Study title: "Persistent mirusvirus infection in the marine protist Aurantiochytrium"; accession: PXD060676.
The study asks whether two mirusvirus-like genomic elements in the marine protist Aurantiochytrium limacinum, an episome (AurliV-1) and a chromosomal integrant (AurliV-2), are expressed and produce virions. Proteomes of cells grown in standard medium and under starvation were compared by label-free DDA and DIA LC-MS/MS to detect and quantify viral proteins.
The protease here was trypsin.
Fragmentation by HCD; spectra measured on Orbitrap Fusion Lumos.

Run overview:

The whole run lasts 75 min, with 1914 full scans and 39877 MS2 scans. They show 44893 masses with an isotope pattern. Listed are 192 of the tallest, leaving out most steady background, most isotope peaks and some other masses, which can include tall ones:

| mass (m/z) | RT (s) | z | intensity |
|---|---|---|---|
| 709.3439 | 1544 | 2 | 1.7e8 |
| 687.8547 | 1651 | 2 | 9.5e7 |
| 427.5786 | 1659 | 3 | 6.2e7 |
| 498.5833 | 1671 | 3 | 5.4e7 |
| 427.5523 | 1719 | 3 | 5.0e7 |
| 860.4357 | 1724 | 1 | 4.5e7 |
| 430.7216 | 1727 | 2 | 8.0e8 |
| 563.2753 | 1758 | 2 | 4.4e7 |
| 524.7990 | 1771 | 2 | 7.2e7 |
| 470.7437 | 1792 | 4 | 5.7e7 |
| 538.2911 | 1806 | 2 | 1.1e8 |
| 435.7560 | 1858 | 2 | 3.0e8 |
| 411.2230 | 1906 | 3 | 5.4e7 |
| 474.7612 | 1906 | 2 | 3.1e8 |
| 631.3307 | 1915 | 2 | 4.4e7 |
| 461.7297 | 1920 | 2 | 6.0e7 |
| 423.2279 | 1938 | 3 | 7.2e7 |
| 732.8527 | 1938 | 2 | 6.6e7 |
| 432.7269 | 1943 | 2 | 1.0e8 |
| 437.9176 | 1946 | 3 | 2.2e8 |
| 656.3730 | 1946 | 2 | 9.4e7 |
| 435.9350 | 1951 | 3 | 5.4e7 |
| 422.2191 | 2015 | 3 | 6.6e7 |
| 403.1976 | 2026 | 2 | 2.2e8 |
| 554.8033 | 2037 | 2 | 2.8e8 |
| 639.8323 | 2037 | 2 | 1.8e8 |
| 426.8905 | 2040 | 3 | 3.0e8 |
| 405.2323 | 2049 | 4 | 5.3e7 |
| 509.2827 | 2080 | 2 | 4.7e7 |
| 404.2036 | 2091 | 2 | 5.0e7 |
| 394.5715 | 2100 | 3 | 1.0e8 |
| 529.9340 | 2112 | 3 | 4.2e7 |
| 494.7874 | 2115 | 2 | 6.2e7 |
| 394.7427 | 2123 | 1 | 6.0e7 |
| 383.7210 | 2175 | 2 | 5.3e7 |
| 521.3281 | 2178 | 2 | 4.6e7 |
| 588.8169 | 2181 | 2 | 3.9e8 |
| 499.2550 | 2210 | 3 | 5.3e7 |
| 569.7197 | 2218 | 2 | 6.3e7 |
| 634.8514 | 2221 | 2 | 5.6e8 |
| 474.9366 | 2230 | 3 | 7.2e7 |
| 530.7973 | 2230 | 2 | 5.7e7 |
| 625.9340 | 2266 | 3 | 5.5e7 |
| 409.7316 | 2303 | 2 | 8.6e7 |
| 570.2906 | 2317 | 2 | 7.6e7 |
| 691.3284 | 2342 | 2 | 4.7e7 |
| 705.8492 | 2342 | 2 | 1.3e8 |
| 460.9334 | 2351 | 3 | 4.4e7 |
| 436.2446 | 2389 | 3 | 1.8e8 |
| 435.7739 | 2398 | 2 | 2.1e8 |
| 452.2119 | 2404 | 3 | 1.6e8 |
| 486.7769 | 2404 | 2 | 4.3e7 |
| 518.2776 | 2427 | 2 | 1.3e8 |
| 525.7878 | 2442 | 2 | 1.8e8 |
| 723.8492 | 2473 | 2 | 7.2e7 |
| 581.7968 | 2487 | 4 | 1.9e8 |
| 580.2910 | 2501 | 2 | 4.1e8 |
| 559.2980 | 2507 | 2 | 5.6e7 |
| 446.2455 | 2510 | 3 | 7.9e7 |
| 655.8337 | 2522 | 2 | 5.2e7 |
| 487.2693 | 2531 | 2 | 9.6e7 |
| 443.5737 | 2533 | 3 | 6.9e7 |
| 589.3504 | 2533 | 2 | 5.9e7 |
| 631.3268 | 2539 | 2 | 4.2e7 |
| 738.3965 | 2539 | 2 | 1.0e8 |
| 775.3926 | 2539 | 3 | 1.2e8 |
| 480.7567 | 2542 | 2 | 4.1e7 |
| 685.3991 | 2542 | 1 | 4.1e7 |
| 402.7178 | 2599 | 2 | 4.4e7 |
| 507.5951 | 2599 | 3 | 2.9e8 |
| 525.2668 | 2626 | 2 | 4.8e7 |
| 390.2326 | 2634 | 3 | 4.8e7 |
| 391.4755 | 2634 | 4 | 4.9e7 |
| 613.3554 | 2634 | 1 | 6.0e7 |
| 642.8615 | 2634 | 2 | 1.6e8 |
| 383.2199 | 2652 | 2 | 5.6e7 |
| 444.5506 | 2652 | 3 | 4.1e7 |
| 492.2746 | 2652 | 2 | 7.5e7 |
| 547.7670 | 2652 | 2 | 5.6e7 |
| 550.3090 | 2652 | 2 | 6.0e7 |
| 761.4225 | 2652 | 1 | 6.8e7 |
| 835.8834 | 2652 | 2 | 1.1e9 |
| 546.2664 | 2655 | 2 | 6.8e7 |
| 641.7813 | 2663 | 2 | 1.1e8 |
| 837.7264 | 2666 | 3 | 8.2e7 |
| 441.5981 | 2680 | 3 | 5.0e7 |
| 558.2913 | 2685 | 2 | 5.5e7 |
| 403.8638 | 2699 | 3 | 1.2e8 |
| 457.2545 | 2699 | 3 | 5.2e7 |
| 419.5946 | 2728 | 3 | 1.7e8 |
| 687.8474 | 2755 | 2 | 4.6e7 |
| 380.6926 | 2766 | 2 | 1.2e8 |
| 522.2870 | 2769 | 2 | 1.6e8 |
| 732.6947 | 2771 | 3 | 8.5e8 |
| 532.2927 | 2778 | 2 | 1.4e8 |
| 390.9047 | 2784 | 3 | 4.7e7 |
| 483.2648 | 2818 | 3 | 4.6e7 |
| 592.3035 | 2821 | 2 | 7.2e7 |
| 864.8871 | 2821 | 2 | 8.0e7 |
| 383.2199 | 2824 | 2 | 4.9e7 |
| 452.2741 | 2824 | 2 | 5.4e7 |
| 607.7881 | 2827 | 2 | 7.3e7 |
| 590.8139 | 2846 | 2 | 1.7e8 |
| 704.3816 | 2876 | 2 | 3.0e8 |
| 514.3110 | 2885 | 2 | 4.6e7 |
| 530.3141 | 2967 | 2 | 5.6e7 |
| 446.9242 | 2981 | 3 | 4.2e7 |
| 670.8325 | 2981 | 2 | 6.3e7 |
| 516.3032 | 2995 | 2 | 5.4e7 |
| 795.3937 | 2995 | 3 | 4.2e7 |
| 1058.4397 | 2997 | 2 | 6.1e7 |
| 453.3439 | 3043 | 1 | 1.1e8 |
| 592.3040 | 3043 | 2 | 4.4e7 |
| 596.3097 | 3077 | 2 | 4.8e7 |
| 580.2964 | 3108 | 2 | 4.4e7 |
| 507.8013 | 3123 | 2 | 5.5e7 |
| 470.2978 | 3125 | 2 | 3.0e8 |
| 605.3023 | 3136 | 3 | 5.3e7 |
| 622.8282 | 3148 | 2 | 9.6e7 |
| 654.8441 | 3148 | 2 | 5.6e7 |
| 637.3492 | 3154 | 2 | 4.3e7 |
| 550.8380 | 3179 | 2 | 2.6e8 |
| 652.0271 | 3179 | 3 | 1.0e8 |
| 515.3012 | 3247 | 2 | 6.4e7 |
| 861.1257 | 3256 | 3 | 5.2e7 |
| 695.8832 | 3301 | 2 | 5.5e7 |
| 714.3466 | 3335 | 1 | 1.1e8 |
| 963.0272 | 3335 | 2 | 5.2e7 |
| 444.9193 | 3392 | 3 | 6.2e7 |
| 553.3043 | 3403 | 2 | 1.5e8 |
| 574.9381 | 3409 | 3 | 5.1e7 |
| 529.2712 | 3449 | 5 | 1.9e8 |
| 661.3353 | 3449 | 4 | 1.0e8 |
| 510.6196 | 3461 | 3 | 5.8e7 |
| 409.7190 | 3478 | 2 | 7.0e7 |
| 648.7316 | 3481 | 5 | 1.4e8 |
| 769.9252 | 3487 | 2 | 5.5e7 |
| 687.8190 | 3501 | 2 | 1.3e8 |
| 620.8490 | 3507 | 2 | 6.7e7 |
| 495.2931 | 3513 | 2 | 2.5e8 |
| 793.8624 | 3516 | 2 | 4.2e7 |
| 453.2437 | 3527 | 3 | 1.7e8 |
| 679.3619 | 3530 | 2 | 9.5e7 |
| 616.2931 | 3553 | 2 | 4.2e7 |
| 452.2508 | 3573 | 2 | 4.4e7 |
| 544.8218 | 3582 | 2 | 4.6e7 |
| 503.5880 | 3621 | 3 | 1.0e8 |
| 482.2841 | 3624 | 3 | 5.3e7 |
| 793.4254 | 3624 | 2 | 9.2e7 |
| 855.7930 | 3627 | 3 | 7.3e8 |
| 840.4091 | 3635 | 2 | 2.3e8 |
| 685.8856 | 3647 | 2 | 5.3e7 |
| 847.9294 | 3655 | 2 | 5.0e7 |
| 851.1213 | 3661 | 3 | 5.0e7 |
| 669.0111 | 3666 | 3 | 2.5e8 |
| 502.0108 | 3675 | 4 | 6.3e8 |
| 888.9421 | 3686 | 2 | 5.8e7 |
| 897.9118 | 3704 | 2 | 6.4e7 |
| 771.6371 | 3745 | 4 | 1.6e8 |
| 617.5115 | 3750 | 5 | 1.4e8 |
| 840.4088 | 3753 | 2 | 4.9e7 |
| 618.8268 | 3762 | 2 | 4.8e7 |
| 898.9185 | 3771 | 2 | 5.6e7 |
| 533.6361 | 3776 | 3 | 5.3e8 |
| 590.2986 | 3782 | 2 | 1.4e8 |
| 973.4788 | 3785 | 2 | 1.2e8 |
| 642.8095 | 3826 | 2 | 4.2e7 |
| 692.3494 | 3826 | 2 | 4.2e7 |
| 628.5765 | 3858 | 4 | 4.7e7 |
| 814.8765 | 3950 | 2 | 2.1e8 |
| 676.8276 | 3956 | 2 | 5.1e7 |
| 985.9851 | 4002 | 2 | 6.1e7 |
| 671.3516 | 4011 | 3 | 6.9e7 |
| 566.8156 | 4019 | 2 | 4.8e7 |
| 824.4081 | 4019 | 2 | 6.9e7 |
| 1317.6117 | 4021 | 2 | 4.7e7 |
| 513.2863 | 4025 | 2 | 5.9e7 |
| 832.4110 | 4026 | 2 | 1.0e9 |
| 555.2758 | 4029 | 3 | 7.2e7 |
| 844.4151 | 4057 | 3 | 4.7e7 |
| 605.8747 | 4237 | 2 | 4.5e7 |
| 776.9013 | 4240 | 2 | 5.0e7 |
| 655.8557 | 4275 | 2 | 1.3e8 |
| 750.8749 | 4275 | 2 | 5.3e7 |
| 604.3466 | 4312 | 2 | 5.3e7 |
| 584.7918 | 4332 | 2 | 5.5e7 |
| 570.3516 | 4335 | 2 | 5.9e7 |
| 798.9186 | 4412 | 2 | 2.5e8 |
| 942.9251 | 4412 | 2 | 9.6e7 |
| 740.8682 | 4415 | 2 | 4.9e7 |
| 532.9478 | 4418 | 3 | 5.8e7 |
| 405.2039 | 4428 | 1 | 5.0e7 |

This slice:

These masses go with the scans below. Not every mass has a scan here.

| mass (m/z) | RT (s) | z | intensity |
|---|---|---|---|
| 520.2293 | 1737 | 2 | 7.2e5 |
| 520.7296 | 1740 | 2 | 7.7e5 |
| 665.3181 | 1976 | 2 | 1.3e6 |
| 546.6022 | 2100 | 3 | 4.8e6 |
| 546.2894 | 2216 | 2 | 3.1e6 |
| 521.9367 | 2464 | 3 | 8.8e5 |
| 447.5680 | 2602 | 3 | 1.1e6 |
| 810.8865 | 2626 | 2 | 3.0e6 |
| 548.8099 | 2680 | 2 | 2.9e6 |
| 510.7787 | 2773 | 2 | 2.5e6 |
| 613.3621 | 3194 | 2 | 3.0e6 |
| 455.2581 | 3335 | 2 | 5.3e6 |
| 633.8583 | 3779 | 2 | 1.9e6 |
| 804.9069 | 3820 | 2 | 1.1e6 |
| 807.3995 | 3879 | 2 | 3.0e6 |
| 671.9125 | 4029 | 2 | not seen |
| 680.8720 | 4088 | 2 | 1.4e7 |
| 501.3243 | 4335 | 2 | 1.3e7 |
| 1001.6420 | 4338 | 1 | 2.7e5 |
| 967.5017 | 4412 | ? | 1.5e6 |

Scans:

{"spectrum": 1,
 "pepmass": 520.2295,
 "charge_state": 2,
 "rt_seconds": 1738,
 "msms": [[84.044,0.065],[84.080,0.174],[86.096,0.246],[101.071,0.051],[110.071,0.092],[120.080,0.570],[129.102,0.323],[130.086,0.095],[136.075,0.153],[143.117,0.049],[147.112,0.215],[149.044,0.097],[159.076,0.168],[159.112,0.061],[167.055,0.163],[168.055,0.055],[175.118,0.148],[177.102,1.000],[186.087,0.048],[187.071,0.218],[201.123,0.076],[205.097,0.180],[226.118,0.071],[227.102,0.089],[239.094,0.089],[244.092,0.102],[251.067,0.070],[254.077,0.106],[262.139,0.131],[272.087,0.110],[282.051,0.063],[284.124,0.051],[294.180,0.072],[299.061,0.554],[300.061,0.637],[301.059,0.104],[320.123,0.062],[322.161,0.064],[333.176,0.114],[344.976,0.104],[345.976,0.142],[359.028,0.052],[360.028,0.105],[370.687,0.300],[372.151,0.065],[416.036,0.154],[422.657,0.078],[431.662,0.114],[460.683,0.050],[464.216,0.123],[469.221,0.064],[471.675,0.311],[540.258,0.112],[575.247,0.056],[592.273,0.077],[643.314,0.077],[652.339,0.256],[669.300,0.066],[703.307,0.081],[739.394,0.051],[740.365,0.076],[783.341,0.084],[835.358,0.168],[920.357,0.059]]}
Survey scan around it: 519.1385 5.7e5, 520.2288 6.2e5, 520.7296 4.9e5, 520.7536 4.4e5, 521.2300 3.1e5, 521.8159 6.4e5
Best match: GFDQQMADK 99%
Fragment annotation: 147.112 y1, 262.139 y2, 333.176 y3, 464.216 y4, 592.273 y5, 835.358 y7, 205.097 b2, 320.123 b3, 129.102 y1-H2O, 130.086 y1-NH3, 575.247 y5-NH3, 703.307 y6-NH3, 177.102 a2, 372.151 int. DQQ, 84.044 Imm-Q-NH3, 84.080 Imm-K-NH3, 101.071 Imm-Q, 120.080 Imm-F

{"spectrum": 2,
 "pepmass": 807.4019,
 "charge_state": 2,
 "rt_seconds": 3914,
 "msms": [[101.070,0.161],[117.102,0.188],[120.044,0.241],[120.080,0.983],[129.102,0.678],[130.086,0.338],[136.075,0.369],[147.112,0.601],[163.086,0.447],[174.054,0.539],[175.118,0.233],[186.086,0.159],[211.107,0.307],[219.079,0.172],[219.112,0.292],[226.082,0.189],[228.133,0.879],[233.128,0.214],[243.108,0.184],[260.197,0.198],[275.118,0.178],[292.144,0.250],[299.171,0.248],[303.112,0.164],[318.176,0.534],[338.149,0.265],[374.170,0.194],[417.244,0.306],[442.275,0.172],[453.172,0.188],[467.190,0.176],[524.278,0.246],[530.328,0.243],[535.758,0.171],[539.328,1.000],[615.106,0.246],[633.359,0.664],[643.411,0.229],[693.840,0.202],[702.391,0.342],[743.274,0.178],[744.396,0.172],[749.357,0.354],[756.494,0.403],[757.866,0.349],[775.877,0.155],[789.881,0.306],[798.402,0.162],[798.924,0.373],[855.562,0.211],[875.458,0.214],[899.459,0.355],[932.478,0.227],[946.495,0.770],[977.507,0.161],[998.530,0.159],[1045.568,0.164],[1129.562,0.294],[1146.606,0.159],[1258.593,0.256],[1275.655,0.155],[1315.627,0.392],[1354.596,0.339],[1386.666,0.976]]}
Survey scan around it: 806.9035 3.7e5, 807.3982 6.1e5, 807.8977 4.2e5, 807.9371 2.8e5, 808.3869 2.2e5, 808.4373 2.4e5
Best match: VQAGEMVEFVNAGIK with a sodium ion in place of a proton (+21.982 Da); the site is not settled 90%
Fragment annotation: 147.112 y1, 260.197 y2, 899.459 y8, 998.530 y9, 1129.562 y10, 1315.627 y12, 1386.666 y13, 693.840 y13++, 757.866 y14++, 228.133 b2, 299.171 b3, 1354.596 b13, 129.102 y1-H2O, 130.086 y1-NH3, 749.357 y14-NH3++, 211.107 b2-NH3, 798.402 p-H2O++, 243.108 int. NAG, 101.070 Imm-Q, 120.080 Imm-F

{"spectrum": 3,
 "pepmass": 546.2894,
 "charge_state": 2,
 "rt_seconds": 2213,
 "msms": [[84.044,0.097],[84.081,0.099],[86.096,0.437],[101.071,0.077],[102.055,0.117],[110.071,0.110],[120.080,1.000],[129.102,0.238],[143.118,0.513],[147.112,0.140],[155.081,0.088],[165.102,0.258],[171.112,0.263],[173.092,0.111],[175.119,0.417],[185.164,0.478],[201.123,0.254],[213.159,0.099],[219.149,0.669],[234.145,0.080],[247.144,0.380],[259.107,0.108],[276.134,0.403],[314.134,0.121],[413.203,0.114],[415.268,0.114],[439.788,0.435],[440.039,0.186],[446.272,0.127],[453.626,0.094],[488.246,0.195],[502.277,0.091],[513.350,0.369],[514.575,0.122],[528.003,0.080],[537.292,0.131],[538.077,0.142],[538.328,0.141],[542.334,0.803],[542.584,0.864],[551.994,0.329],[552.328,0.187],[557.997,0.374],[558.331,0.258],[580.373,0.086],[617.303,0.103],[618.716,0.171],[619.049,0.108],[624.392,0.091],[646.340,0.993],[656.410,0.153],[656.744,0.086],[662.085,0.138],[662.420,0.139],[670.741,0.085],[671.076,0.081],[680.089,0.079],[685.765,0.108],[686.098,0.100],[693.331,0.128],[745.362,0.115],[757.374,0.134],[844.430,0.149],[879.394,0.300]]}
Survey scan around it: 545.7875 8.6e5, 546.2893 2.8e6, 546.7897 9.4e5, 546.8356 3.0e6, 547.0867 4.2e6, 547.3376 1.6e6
Best match: VFVQDFHAK isolated at M+1 80%; else something unlisted 20%
Fragment annotation: 147.112 y1, 502.277 y4, 617.303 y5, 745.362 y6, 844.430 y7, 247.144 b2, 129.102 y1-H2O, 201.123 y2-NH3, 219.149 a2, 84.044 Imm-Q-NH3, 84.081 Imm-K-NH3, 101.071 Imm-Q, 110.071 Imm-H, 120.080 Imm-F

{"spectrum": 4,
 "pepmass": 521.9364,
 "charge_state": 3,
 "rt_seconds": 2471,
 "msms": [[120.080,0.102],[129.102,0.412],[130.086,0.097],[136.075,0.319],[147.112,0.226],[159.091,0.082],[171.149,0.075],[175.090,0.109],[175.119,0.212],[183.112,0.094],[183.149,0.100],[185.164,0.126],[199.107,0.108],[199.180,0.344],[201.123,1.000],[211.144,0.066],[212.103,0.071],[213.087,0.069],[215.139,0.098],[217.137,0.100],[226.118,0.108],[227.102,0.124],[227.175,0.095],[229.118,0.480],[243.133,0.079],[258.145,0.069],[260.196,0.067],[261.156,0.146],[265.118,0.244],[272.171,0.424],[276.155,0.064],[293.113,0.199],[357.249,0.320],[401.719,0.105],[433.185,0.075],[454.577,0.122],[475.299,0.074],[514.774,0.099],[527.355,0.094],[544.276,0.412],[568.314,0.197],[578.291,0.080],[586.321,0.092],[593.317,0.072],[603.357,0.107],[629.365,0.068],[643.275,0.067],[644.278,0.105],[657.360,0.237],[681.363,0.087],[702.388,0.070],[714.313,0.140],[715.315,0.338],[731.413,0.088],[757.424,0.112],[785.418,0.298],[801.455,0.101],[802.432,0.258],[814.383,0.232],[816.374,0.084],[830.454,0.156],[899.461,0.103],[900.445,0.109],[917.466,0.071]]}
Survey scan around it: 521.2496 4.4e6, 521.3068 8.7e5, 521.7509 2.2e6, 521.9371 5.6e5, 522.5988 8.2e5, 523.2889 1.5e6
Best match: MAPEYGALQQATKR 90%
Fragment annotation: 175.119 y1, 475.299 y4, 603.357 y5, 731.413 y6, 568.314 y10++, 681.363 y12++, 454.577 y12+++, 175.090 a2, 136.075 Imm-Y

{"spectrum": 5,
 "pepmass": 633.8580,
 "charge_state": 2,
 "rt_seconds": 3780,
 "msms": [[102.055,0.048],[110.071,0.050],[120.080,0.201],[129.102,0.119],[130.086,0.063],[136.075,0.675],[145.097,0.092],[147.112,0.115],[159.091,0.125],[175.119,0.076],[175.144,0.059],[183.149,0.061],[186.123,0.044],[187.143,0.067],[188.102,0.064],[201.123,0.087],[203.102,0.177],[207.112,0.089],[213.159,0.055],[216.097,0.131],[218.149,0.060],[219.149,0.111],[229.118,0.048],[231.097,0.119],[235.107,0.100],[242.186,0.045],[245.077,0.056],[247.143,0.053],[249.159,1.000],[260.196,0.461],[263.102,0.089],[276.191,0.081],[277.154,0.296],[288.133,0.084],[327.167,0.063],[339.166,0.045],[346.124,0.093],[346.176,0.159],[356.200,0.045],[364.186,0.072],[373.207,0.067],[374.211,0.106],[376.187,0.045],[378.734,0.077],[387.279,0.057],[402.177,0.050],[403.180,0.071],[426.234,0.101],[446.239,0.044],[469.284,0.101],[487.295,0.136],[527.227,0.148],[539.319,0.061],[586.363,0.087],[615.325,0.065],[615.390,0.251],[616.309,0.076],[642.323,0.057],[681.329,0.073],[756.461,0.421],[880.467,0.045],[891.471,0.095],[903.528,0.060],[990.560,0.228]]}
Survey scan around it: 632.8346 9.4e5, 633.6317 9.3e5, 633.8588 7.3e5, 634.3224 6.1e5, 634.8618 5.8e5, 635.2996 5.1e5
Best match: YISFPTQVLAK 98%
Fragment annotation: 147.112 y1, 218.149 y2, 756.461 y7, 378.734 y7++, 903.528 y8, 990.560 y9, 277.154 b2, 364.186 b3, 129.102 y1-H2O, 130.086 y1-NH3, 201.123 y2-NH3, 346.176 b3-H2O, 249.159 a2, 207.112 int. SF-CO, 213.159 int. VL, 235.107 int. SF, 327.167 int. PTQ, 426.234 int. PTQV, 539.319 int. PTQVL, 120.080 Imm-F, 136.075 Imm-Y

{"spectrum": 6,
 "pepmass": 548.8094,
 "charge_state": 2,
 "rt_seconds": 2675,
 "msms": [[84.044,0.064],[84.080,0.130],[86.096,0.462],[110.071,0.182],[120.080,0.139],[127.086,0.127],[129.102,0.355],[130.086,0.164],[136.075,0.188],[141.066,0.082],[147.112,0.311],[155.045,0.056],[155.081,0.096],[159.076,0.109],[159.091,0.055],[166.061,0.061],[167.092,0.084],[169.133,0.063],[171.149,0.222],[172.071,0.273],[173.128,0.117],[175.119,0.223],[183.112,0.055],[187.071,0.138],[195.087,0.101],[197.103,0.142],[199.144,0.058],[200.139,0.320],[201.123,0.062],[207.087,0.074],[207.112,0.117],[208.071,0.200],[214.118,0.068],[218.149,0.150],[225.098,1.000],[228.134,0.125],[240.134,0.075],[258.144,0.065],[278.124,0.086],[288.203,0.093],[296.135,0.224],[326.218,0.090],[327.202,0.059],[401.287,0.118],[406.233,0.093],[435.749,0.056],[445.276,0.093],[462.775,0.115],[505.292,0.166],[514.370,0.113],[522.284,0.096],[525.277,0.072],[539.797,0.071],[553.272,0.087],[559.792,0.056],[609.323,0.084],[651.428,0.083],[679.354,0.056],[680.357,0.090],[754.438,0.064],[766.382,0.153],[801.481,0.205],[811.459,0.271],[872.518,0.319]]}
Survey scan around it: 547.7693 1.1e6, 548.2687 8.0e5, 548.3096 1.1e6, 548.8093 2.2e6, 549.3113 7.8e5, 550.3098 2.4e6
Best match: SHAGSLVNLAK 99%
Fragment annotation: 147.112 y1, 218.149 y2, 445.276 y4, 801.481 y8, 872.518 y9, 505.292 y10++, 225.098 b2, 296.135 b3, 553.272 b6, 766.382 b8, 129.102 y1-H2O, 130.086 y1-NH3, 200.139 y2-H2O, 201.123 y2-NH3, 207.087 b2-H2O, 278.124 b3-H2O, 197.103 a2, 525.277 a6, 539.797 p-H2O++, 214.118 int. VN, 228.134 int. NL, 240.134 int. GSL-H2O, 258.144 int. GSL, 327.202 int. LVN, 84.080 Imm-K-NH3, 86.096 Imm-L/I, 110.071 Imm-H

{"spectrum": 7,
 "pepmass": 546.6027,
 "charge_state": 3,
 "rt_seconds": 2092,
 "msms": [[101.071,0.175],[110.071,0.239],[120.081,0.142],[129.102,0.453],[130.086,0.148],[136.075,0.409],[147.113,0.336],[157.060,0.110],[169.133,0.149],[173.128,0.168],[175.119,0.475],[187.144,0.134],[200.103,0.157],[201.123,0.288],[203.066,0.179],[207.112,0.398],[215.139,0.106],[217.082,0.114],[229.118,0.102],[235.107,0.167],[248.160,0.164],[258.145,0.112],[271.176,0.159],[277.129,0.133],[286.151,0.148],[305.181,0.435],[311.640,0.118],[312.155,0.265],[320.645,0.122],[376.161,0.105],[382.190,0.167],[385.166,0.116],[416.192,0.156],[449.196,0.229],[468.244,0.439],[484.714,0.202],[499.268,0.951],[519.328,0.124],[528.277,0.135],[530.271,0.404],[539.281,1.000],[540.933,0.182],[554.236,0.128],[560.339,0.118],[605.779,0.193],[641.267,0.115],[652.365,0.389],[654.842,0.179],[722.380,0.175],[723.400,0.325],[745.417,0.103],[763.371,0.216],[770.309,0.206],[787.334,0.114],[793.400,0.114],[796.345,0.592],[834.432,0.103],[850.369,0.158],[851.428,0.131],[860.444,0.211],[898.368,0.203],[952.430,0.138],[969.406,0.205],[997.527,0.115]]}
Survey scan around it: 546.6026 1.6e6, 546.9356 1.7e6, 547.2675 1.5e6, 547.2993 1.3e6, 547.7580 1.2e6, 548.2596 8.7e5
Best match: QGTFHSEQAIAYGTK 99%
Fragment annotation: 147.113 y1, 248.160 y2, 305.181 y3, 468.244 y4, 539.281 y5, 652.365 y6, 723.400 y7, 787.334 b7, 129.102 y1-H2O, 130.086 y1-NH3, 834.432 y8-NH3, 416.192 b4-H2O, 554.236 b5-NH3, 277.129 b5-H2O++, 641.267 b6-NH3, 320.645 b6-H2O++, 770.309 b7-NH3, 385.166 b7-H2O++, 898.368 b8-NH3, 449.196 b8-H2O++, 969.406 b9-NH3, 484.714 b9-H2O++, 101.071 a1, 200.103 int. QA, 207.112 int. AY-CO, 217.082 int. SE, 235.107 int. AY, 110.071 Imm-H, 120.081 Imm-F, 136.075 Imm-Y

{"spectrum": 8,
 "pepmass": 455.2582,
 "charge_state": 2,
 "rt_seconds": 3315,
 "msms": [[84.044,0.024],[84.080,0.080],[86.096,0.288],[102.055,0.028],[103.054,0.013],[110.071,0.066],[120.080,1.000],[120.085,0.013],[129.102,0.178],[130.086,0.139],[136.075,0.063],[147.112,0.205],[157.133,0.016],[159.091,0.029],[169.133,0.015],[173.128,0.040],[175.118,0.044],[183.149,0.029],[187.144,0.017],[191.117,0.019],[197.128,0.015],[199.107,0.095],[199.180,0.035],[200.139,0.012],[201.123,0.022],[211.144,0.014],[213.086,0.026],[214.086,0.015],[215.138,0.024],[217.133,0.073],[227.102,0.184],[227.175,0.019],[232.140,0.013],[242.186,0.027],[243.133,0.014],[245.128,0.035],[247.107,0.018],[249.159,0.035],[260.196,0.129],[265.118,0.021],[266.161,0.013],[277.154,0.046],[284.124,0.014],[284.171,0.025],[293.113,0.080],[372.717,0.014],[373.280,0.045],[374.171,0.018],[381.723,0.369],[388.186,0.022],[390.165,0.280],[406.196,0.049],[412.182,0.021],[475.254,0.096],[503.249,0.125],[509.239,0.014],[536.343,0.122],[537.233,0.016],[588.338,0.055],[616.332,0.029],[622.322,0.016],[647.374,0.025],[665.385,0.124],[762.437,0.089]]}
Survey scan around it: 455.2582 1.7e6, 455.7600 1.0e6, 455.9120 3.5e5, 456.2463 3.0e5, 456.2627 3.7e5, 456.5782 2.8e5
Best match: FPEYILK 99%
Fragment annotation: 147.112 y1, 260.196 y2, 373.280 y3, 536.343 y4, 665.385 y5, 762.437 y6, 381.723 y6++, 245.128 b2, 374.171 b3, 537.233 b4, 129.102 y1-H2O, 130.086 y1-NH3, 242.186 y2-H2O, 647.374 y5-H2O, 372.717 y6-H2O++, 217.133 a2, 509.239 a4, 199.107 int. PE-CO, 199.180 int. IL-CO, 227.102 int. PE, 227.175 int. IL, 249.159 int. YI-CO, 265.118 int. EY-CO, 277.154 int. YI, 293.113 int. EY, 388.186 int. EYI-H2O, 390.165 int. PEY, 406.196 int. EYI, 503.249 int. PEYI, 616.332 int. PEYIL, 84.044 Imm-E-H2O, 84.080 Imm-K-NH3, 86.096 Imm-L/I, 102.055 Imm-E, 120.080 Imm-F, 136.075 Imm-Y

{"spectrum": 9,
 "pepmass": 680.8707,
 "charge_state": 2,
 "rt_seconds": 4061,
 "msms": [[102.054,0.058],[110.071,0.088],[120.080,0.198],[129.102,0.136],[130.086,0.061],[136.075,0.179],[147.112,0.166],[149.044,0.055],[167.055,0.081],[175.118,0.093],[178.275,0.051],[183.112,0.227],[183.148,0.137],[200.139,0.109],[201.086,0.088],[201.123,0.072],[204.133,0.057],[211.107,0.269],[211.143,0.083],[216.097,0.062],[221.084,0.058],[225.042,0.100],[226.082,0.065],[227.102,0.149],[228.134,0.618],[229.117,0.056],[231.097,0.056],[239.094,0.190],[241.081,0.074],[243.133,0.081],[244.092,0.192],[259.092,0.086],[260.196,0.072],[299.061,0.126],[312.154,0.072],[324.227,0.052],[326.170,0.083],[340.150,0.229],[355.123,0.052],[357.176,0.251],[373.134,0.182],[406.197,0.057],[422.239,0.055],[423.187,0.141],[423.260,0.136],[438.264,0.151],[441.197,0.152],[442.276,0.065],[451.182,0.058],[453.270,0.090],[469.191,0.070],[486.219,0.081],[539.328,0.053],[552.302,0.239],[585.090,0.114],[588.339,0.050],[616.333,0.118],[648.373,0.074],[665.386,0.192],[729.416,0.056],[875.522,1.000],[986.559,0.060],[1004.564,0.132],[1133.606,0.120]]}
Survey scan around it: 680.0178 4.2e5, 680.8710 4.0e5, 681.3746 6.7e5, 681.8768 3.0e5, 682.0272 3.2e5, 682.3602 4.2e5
Best match: LNEEPIIEYLK 99%
Fragment annotation: 147.112 y1, 260.196 y2, 423.260 y3, 552.302 y4, 665.386 y5, 875.522 y7, 438.264 y7++, 1004.564 y8, 1133.606 y9, 228.134 b2, 357.176 b3, 486.219 b4, 129.102 y1-H2O, 130.086 y1-NH3, 986.559 y8-H2O, 211.107 b2-NH3, 340.150 b3-NH3, 469.191 b4-NH3, 200.139 a2, 183.148 int. PI-CO, 211.143 int. PI, 216.097 int. NE-CO, 226.082 int. NE-H2O, 227.102 int. EP, 231.097 int. EE-CO, 241.081 int. EE-H2O, 243.133 int. IE, 244.092 int. NE, 259.092 int. EE, 324.227 int. PII, 355.123 int. NEE-H2O, 373.134 int. NEE, 406.197 int. IEY, 453.270 int. EPII, 616.333 int. PIIEY, 729.416 int. PIIEYL, 102.054 Imm-E, 136.075 Imm-Y

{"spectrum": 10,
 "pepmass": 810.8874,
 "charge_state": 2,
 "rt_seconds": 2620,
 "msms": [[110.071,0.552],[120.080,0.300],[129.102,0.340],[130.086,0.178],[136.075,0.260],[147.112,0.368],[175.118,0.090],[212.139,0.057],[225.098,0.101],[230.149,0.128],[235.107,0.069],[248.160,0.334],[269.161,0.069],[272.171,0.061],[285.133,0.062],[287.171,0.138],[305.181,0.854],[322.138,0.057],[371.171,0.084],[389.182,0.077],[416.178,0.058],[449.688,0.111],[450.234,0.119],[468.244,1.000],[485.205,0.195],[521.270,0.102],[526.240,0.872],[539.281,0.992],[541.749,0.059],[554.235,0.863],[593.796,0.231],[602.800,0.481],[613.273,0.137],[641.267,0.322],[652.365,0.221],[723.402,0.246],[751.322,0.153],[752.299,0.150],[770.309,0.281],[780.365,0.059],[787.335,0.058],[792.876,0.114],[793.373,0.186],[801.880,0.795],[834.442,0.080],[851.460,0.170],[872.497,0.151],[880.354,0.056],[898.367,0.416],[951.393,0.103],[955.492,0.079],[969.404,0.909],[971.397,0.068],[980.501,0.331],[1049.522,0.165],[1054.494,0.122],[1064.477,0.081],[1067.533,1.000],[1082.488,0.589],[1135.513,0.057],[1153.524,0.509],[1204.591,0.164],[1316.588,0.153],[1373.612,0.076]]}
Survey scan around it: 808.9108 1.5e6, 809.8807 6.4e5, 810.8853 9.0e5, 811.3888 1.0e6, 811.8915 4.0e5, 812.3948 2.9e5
Relative to scan 7, the neutral mass is about 17.03 Da lighter. Recurring here: that scan's y1, y2, y3, y4, y5, y6 and y7. Shifted by that mass: scan 7's b7 to 770.309.
Best match: [Gln->pyro-Glu]-QGTFHSEQAIAYGTK 99%
Fragment annotation: 147.112 y1, 248.160 y2, 305.181 y3, 468.244 y4, 539.281 y5, 652.365 y6, 723.402 y7, 851.460 y8, 980.501 y9, 1067.533 y10, 1204.591 y11, 602.800 y11++, 554.235 b5, 641.267 b6, 770.309 b7, 898.367 b8, 449.688 b8++, 969.404 b9, 485.205 b9++, 1082.488 b10, 541.749 b10++, 1153.524 b11, 1316.588 b12, 1373.612 b13, 129.102 y1-H2O, 130.086 y1-NH3, 230.149 y2-H2O, 287.171 y3-H2O, 450.234 y4-H2O, 521.270 y5-H2O, 1049.522 y10-H2O, 593.796 y11-H2O++, 752.299 b7-H2O, 880.354 b8-H2O, 951.393 b9-H2O, 1064.477 b10-H2O, 1135.513 b11-H2O, 526.240 a5, 613.273 a6, 1054.494 a10, 801.880 p-H2O++, 225.098 int. HS, 235.107 int. AY, 285.133 int. FH, 322.138 int. YGT, 416.178 int. SEQA, 110.071 Imm-H, 120.080 Imm-F, 136.075 Imm-Y

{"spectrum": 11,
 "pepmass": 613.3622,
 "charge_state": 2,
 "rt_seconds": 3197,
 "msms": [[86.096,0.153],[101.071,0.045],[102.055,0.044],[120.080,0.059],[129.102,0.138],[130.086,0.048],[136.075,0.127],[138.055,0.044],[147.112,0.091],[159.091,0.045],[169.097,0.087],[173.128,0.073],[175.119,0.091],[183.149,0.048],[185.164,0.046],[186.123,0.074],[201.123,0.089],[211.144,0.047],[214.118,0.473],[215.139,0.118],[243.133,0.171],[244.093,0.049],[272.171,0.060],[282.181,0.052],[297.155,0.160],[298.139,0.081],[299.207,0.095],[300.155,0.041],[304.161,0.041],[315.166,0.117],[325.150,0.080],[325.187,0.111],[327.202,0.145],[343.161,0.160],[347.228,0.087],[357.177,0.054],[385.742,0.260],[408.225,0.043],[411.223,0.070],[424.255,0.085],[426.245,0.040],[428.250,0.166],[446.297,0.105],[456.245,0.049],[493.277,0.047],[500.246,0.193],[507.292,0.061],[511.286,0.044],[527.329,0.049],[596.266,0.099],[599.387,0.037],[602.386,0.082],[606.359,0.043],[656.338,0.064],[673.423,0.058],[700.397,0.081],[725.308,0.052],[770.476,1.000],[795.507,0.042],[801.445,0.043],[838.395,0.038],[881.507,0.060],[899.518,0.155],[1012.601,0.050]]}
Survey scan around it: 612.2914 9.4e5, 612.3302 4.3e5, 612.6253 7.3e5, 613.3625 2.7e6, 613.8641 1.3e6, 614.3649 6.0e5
Best match: GGVLEPAGVVSIK 99%
Fragment annotation: 147.112 y1, 347.228 y3, 446.297 y4, 602.386 y6, 673.423 y7, 770.476 y8, 385.742 y8++, 899.518 y9, 1012.601 y10, 214.118 b3, 327.202 b4, 456.245 b5, 129.102 y1-H2O, 130.086 y1-NH3, 881.507 y9-H2O, 186.123 a3, 299.207 a4, 428.250 a5, 169.097 int. PA, 173.128 int. SI-CO, 201.123 int. SI, 215.139 int. LE-CO, 243.133 int. LE, 298.139 int. EPA, 325.187 int. PAGV, 411.223 int. LEPA, 424.255 int. PAGVV, 511.286 int. PAGVVS, 86.096 Imm-L/I, 102.055 Imm-E

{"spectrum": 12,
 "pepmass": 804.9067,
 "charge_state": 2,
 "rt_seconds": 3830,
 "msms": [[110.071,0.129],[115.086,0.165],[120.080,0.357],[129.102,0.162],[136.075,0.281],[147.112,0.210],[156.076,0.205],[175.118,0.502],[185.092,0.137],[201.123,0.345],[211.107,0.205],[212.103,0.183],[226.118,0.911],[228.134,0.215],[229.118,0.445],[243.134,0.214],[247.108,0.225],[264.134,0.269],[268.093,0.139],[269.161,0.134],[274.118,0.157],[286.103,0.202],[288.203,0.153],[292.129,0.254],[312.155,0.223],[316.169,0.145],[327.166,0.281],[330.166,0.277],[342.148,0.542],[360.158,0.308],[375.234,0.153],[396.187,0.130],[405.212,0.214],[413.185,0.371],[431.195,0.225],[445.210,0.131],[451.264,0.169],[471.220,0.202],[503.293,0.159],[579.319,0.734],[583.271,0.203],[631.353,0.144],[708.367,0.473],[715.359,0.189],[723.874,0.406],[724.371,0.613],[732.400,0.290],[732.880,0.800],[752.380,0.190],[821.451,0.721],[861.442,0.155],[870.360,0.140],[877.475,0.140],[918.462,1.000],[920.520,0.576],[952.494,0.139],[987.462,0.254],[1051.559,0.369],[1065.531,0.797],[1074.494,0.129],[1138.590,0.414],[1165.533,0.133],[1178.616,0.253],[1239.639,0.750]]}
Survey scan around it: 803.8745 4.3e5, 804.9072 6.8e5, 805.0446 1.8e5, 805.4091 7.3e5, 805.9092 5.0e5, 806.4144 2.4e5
Best match: GSPQTSMVLEQYVR[Methyl] 20%; else GSPQTSMVLE[Methyl]QYVR 15%; else something unlisted 65%
Fragment annotation under the best match: 288.203 y2, 451.264 y3, 579.319 y4, 708.367 y5, 821.451 y6, 920.520 y7, 1051.559 y8, 1138.590 y9, 1239.639 y10, 732.880 y12++, 471.220 b5, 723.874 y12-H2O++, 724.371 y12-NH3++, 327.166 int. PQT, 136.075 Imm-Y

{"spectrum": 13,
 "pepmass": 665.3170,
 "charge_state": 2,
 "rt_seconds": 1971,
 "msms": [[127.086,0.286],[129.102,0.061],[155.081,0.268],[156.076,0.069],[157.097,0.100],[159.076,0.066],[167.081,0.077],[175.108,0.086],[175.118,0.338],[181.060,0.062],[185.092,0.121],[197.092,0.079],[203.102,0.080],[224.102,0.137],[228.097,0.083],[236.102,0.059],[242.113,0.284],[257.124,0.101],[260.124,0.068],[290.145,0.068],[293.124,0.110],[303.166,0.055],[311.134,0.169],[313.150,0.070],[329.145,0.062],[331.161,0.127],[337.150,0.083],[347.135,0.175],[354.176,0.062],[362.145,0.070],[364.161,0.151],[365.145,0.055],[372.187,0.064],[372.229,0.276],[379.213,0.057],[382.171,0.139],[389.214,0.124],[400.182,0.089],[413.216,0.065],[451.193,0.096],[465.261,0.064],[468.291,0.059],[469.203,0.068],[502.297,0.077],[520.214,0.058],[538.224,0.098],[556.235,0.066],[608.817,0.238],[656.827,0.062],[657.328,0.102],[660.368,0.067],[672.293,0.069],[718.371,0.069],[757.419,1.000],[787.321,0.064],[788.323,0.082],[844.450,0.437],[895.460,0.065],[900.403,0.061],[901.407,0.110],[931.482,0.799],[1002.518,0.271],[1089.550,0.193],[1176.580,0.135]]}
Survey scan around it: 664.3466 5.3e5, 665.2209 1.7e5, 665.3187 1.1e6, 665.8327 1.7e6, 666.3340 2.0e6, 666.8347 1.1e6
Best match: TTGAVLDSGDGVTH 90%
Fragment annotation: 156.076 y1, 257.124 y2, 413.216 y4, 672.293 y7, 787.321 y8, 900.403 y9, 203.102 b2, 260.124 b3, 331.161 b4, 185.092 b2-H2O, 242.113 b3-H2O, 313.150 b4-H2O, 175.108 a2, 303.166 a4

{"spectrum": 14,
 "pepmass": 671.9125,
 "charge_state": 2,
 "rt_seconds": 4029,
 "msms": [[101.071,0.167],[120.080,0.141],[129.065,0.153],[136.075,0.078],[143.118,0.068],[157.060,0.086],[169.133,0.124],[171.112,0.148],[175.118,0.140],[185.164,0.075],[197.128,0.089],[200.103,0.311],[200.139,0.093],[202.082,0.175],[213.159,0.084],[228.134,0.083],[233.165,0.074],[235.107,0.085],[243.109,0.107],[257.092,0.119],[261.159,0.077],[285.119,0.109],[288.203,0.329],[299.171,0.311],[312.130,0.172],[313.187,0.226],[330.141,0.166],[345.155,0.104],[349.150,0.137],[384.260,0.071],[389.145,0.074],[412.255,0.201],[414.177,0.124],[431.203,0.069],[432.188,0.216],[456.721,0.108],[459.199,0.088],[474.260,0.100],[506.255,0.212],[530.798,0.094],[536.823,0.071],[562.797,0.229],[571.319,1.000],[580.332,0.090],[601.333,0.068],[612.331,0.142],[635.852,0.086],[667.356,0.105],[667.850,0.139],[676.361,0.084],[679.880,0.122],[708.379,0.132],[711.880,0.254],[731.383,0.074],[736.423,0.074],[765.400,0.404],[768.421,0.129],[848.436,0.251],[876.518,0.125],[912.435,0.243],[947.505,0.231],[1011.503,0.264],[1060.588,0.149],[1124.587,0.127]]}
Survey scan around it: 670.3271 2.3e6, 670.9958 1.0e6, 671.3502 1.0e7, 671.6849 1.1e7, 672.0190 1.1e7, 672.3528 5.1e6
Best match: AVVPVAALYTPLK isolated at M+1 50%; else NLAILLRARM[Oxidation]R 5%; else something unlisted 45%
Fragment annotation under the best match: 876.518 y8, 536.823 y10++, 171.112 b2, 143.118 a2, 136.075 Imm-Y

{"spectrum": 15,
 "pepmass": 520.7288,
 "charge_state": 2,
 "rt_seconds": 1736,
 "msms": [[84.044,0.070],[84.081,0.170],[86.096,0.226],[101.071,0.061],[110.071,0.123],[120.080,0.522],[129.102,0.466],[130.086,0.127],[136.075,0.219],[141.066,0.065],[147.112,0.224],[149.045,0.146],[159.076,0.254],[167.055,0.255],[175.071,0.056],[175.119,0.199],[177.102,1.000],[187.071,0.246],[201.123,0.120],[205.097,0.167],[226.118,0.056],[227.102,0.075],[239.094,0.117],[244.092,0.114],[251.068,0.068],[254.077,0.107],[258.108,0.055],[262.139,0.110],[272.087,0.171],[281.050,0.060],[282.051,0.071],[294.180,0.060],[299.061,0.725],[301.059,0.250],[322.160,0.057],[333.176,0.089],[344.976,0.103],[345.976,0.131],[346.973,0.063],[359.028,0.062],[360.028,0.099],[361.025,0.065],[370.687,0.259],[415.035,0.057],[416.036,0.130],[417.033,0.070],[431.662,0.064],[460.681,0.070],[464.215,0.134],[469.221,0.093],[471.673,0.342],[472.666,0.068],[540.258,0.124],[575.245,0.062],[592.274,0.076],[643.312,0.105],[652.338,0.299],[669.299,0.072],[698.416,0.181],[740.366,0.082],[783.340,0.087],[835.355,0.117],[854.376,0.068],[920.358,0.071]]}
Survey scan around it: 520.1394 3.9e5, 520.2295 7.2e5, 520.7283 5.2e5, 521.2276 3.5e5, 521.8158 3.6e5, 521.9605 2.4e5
Best match: GFDQQMADK isolated at M+1 95%
Fragment annotation: 147.112 y1, 262.139 y2, 333.176 y3, 464.215 y4, 592.274 y5, 835.355 y7, 205.097 b2, 129.102 y1-H2O, 130.086 y1-NH3, 575.245 y5-NH3, 177.102 a2, 84.044 Imm-Q-NH3, 84.081 Imm-K-NH3, 101.071 Imm-Q, 120.080 Imm-F

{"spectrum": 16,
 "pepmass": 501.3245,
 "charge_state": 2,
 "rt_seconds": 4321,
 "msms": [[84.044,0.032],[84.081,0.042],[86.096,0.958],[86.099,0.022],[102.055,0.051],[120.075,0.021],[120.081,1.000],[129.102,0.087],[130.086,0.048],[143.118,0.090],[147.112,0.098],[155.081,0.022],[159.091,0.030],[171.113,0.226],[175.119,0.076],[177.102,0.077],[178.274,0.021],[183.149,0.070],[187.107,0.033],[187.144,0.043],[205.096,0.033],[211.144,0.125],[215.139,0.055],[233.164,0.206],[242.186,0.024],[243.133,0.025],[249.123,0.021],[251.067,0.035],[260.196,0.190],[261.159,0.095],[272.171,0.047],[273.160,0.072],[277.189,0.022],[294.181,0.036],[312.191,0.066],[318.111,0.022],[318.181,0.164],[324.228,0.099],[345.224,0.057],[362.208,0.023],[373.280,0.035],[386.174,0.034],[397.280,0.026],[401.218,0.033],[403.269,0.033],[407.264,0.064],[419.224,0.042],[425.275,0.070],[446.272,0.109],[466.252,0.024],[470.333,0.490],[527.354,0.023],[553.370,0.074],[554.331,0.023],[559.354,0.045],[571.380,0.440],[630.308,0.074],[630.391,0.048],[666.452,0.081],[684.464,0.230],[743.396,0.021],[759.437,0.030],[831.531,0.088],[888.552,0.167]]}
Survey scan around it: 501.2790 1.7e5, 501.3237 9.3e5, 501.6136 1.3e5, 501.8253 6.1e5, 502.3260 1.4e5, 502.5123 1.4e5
Best match: LGFLTPILK 99%
Fragment annotation: 147.112 y1, 260.196 y2, 373.280 y3, 470.333 y4, 571.380 y5, 684.464 y6, 831.531 y7, 888.552 y8, 171.113 b2, 318.181 b3, 129.102 y1-H2O, 130.086 y1-NH3, 242.186 y2-H2O, 553.370 y5-H2O, 277.189 y5-H2O++, 666.452 y6-H2O, 407.264 y7-H2O++, 143.118 a2, 177.102 int. GF-CO, 183.149 int. PI-CO, 187.144 int. LT-CO, 205.096 int. GF, 211.144 int. PI, 215.139 int. LT, 233.164 int. FL-CO, 261.159 int. FL, 294.181 int. LTP-H2O, 312.191 int. LTP, 324.228 int. PIL, 362.208 int. FLT, 425.275 int. LTPI, 84.081 Imm-K-NH3, 86.096 Imm-L/I, 120.081 Imm-F

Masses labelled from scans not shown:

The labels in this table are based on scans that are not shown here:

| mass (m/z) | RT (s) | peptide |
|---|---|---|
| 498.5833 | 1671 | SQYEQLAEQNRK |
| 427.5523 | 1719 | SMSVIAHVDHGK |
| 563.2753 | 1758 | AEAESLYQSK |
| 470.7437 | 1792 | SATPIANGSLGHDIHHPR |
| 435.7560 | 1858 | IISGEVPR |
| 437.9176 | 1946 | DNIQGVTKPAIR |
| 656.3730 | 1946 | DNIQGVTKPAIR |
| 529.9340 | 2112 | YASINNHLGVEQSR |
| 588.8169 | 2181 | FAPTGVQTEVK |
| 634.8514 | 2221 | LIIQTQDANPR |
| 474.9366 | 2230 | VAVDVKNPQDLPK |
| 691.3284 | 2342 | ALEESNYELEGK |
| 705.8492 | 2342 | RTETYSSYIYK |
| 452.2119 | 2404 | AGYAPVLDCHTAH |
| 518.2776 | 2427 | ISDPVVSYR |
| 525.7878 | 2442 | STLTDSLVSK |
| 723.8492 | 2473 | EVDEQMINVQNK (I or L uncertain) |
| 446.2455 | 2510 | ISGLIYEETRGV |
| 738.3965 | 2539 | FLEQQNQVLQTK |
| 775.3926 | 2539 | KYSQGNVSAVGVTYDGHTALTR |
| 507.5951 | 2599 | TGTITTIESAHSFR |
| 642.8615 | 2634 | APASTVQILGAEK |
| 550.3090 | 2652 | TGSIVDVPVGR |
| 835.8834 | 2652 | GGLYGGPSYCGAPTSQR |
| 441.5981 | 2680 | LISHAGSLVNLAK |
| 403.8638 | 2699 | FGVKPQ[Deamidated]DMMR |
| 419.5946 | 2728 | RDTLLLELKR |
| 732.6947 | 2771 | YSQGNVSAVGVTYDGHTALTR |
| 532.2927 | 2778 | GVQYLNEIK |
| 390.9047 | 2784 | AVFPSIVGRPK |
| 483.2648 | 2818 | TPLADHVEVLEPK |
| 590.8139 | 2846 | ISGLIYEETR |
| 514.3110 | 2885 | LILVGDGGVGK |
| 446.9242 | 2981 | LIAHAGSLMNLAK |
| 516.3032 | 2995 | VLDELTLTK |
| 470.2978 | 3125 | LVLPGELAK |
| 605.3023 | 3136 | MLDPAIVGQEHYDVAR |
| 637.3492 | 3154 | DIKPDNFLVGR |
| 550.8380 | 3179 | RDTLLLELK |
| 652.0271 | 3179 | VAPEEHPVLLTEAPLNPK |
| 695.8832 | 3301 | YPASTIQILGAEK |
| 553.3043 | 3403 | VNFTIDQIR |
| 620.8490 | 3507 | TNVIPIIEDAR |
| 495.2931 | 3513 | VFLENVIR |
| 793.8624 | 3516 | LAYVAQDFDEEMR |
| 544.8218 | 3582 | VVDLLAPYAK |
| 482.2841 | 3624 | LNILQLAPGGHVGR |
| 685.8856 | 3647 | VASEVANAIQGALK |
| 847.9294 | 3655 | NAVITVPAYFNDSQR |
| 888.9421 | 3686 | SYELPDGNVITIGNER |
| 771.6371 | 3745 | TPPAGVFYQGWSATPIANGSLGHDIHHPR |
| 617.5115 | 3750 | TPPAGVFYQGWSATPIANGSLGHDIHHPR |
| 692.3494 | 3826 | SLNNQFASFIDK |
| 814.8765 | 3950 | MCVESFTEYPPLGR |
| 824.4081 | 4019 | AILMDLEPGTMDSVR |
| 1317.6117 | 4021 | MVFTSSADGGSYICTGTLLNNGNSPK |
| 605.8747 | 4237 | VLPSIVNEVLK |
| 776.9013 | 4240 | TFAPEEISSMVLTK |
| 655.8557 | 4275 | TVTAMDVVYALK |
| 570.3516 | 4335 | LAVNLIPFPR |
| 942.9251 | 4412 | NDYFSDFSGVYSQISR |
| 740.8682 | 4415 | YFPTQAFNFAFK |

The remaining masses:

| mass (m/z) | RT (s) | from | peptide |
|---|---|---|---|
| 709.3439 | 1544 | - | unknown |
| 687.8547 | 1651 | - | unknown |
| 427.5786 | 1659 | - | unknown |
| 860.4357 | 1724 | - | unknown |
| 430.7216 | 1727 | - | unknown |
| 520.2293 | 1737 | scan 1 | GFDQQMADK |
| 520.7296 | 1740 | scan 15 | GFDQQMADK isolated at M+1 |
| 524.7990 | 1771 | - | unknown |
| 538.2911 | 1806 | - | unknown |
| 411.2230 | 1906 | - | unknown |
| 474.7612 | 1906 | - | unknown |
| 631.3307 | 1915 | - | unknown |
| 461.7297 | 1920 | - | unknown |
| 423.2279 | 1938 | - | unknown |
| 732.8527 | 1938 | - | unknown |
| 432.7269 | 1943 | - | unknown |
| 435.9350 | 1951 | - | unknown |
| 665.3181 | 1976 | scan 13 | TTGAVLDSGDGVTH |
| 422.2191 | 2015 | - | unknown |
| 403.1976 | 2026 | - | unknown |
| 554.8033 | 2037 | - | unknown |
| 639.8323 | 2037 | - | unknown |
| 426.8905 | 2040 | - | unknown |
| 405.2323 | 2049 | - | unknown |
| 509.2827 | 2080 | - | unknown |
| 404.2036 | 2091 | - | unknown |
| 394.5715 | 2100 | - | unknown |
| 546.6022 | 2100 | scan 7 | QGTFHSEQAIAYGTK |
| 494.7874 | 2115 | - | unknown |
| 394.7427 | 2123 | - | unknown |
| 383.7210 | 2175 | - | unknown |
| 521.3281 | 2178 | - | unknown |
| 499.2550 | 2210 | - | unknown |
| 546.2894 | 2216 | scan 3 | VFVQDFHAK isolated at M+1 (uncertain) |
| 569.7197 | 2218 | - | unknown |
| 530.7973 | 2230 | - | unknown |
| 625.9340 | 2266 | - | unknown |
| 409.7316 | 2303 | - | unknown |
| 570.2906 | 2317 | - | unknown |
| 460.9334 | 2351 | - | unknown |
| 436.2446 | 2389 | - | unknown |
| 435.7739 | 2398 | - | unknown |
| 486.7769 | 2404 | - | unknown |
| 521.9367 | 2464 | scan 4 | MAPEYGALQQATKR |
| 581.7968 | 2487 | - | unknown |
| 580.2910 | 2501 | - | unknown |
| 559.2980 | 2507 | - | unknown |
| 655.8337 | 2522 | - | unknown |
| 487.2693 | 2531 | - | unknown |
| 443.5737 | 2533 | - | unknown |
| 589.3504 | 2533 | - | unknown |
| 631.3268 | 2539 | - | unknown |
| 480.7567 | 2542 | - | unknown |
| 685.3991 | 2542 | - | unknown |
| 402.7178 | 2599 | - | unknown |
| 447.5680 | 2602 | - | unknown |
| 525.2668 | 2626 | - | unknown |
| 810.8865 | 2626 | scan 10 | [Gln->pyro-Glu]-QGTFHSEQAIAYGTK |
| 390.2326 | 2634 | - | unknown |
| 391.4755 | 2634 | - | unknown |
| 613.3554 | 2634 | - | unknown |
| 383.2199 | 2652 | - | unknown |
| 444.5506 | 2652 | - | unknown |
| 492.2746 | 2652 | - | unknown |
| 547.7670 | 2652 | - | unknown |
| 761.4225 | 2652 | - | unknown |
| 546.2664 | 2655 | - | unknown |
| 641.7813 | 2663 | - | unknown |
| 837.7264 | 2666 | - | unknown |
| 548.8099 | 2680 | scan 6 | SHAGSLVNLAK |
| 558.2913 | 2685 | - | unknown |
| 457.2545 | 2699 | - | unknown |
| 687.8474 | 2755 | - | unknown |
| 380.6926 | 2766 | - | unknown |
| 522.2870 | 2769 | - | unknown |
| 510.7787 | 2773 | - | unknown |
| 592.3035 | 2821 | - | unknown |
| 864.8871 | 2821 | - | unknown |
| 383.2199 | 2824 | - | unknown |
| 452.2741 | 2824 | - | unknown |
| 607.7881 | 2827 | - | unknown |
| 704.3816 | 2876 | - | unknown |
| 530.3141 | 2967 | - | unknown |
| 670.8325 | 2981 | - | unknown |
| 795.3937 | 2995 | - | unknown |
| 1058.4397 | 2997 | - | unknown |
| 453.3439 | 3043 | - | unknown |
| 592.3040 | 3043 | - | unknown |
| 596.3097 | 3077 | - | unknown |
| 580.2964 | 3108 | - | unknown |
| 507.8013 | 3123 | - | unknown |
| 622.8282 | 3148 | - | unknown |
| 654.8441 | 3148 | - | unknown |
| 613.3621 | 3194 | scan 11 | GGVLEPAGVVSIK |
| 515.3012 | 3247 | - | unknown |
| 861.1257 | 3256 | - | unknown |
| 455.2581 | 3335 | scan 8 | FPEYILK |
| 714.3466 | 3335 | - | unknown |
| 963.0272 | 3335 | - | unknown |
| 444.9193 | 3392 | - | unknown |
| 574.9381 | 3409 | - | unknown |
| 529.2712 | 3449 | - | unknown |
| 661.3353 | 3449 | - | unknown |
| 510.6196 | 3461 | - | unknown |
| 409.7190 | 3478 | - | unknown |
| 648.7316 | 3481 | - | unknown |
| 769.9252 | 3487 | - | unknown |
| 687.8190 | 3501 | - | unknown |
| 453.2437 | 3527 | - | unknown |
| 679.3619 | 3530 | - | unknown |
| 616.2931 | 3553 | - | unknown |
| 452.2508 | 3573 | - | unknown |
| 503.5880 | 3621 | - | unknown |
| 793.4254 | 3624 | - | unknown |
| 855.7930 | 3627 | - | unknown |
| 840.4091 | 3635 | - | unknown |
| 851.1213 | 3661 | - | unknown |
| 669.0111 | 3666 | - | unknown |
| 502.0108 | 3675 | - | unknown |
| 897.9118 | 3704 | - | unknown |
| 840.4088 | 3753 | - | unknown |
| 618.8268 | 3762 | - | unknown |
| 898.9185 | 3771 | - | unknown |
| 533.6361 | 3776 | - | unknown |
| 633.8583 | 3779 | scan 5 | YISFPTQVLAK |
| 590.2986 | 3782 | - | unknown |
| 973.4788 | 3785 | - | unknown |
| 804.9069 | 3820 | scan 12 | GSPQTSMVLEQYVR[Methyl] (only a guess) |
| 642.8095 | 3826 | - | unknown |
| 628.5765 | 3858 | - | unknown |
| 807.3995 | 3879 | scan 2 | VQAGEMVEFVNAGIK with a sodium ion in place of a proton (+21.982 Da); the site is not settled |
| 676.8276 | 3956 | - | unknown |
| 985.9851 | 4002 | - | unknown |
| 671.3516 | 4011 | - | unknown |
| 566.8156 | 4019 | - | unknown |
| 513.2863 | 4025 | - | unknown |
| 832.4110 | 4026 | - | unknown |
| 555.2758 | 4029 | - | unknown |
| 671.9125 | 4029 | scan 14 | AVVPVAALYTPLK isolated at M+1 (only a guess) |
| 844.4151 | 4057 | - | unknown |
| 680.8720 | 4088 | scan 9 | LNEEPIIEYLK |
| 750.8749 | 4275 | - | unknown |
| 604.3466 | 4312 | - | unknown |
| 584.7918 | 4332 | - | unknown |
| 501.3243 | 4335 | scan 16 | LGFLTPILK |
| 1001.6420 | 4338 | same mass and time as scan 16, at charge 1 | LGFLTPILK |
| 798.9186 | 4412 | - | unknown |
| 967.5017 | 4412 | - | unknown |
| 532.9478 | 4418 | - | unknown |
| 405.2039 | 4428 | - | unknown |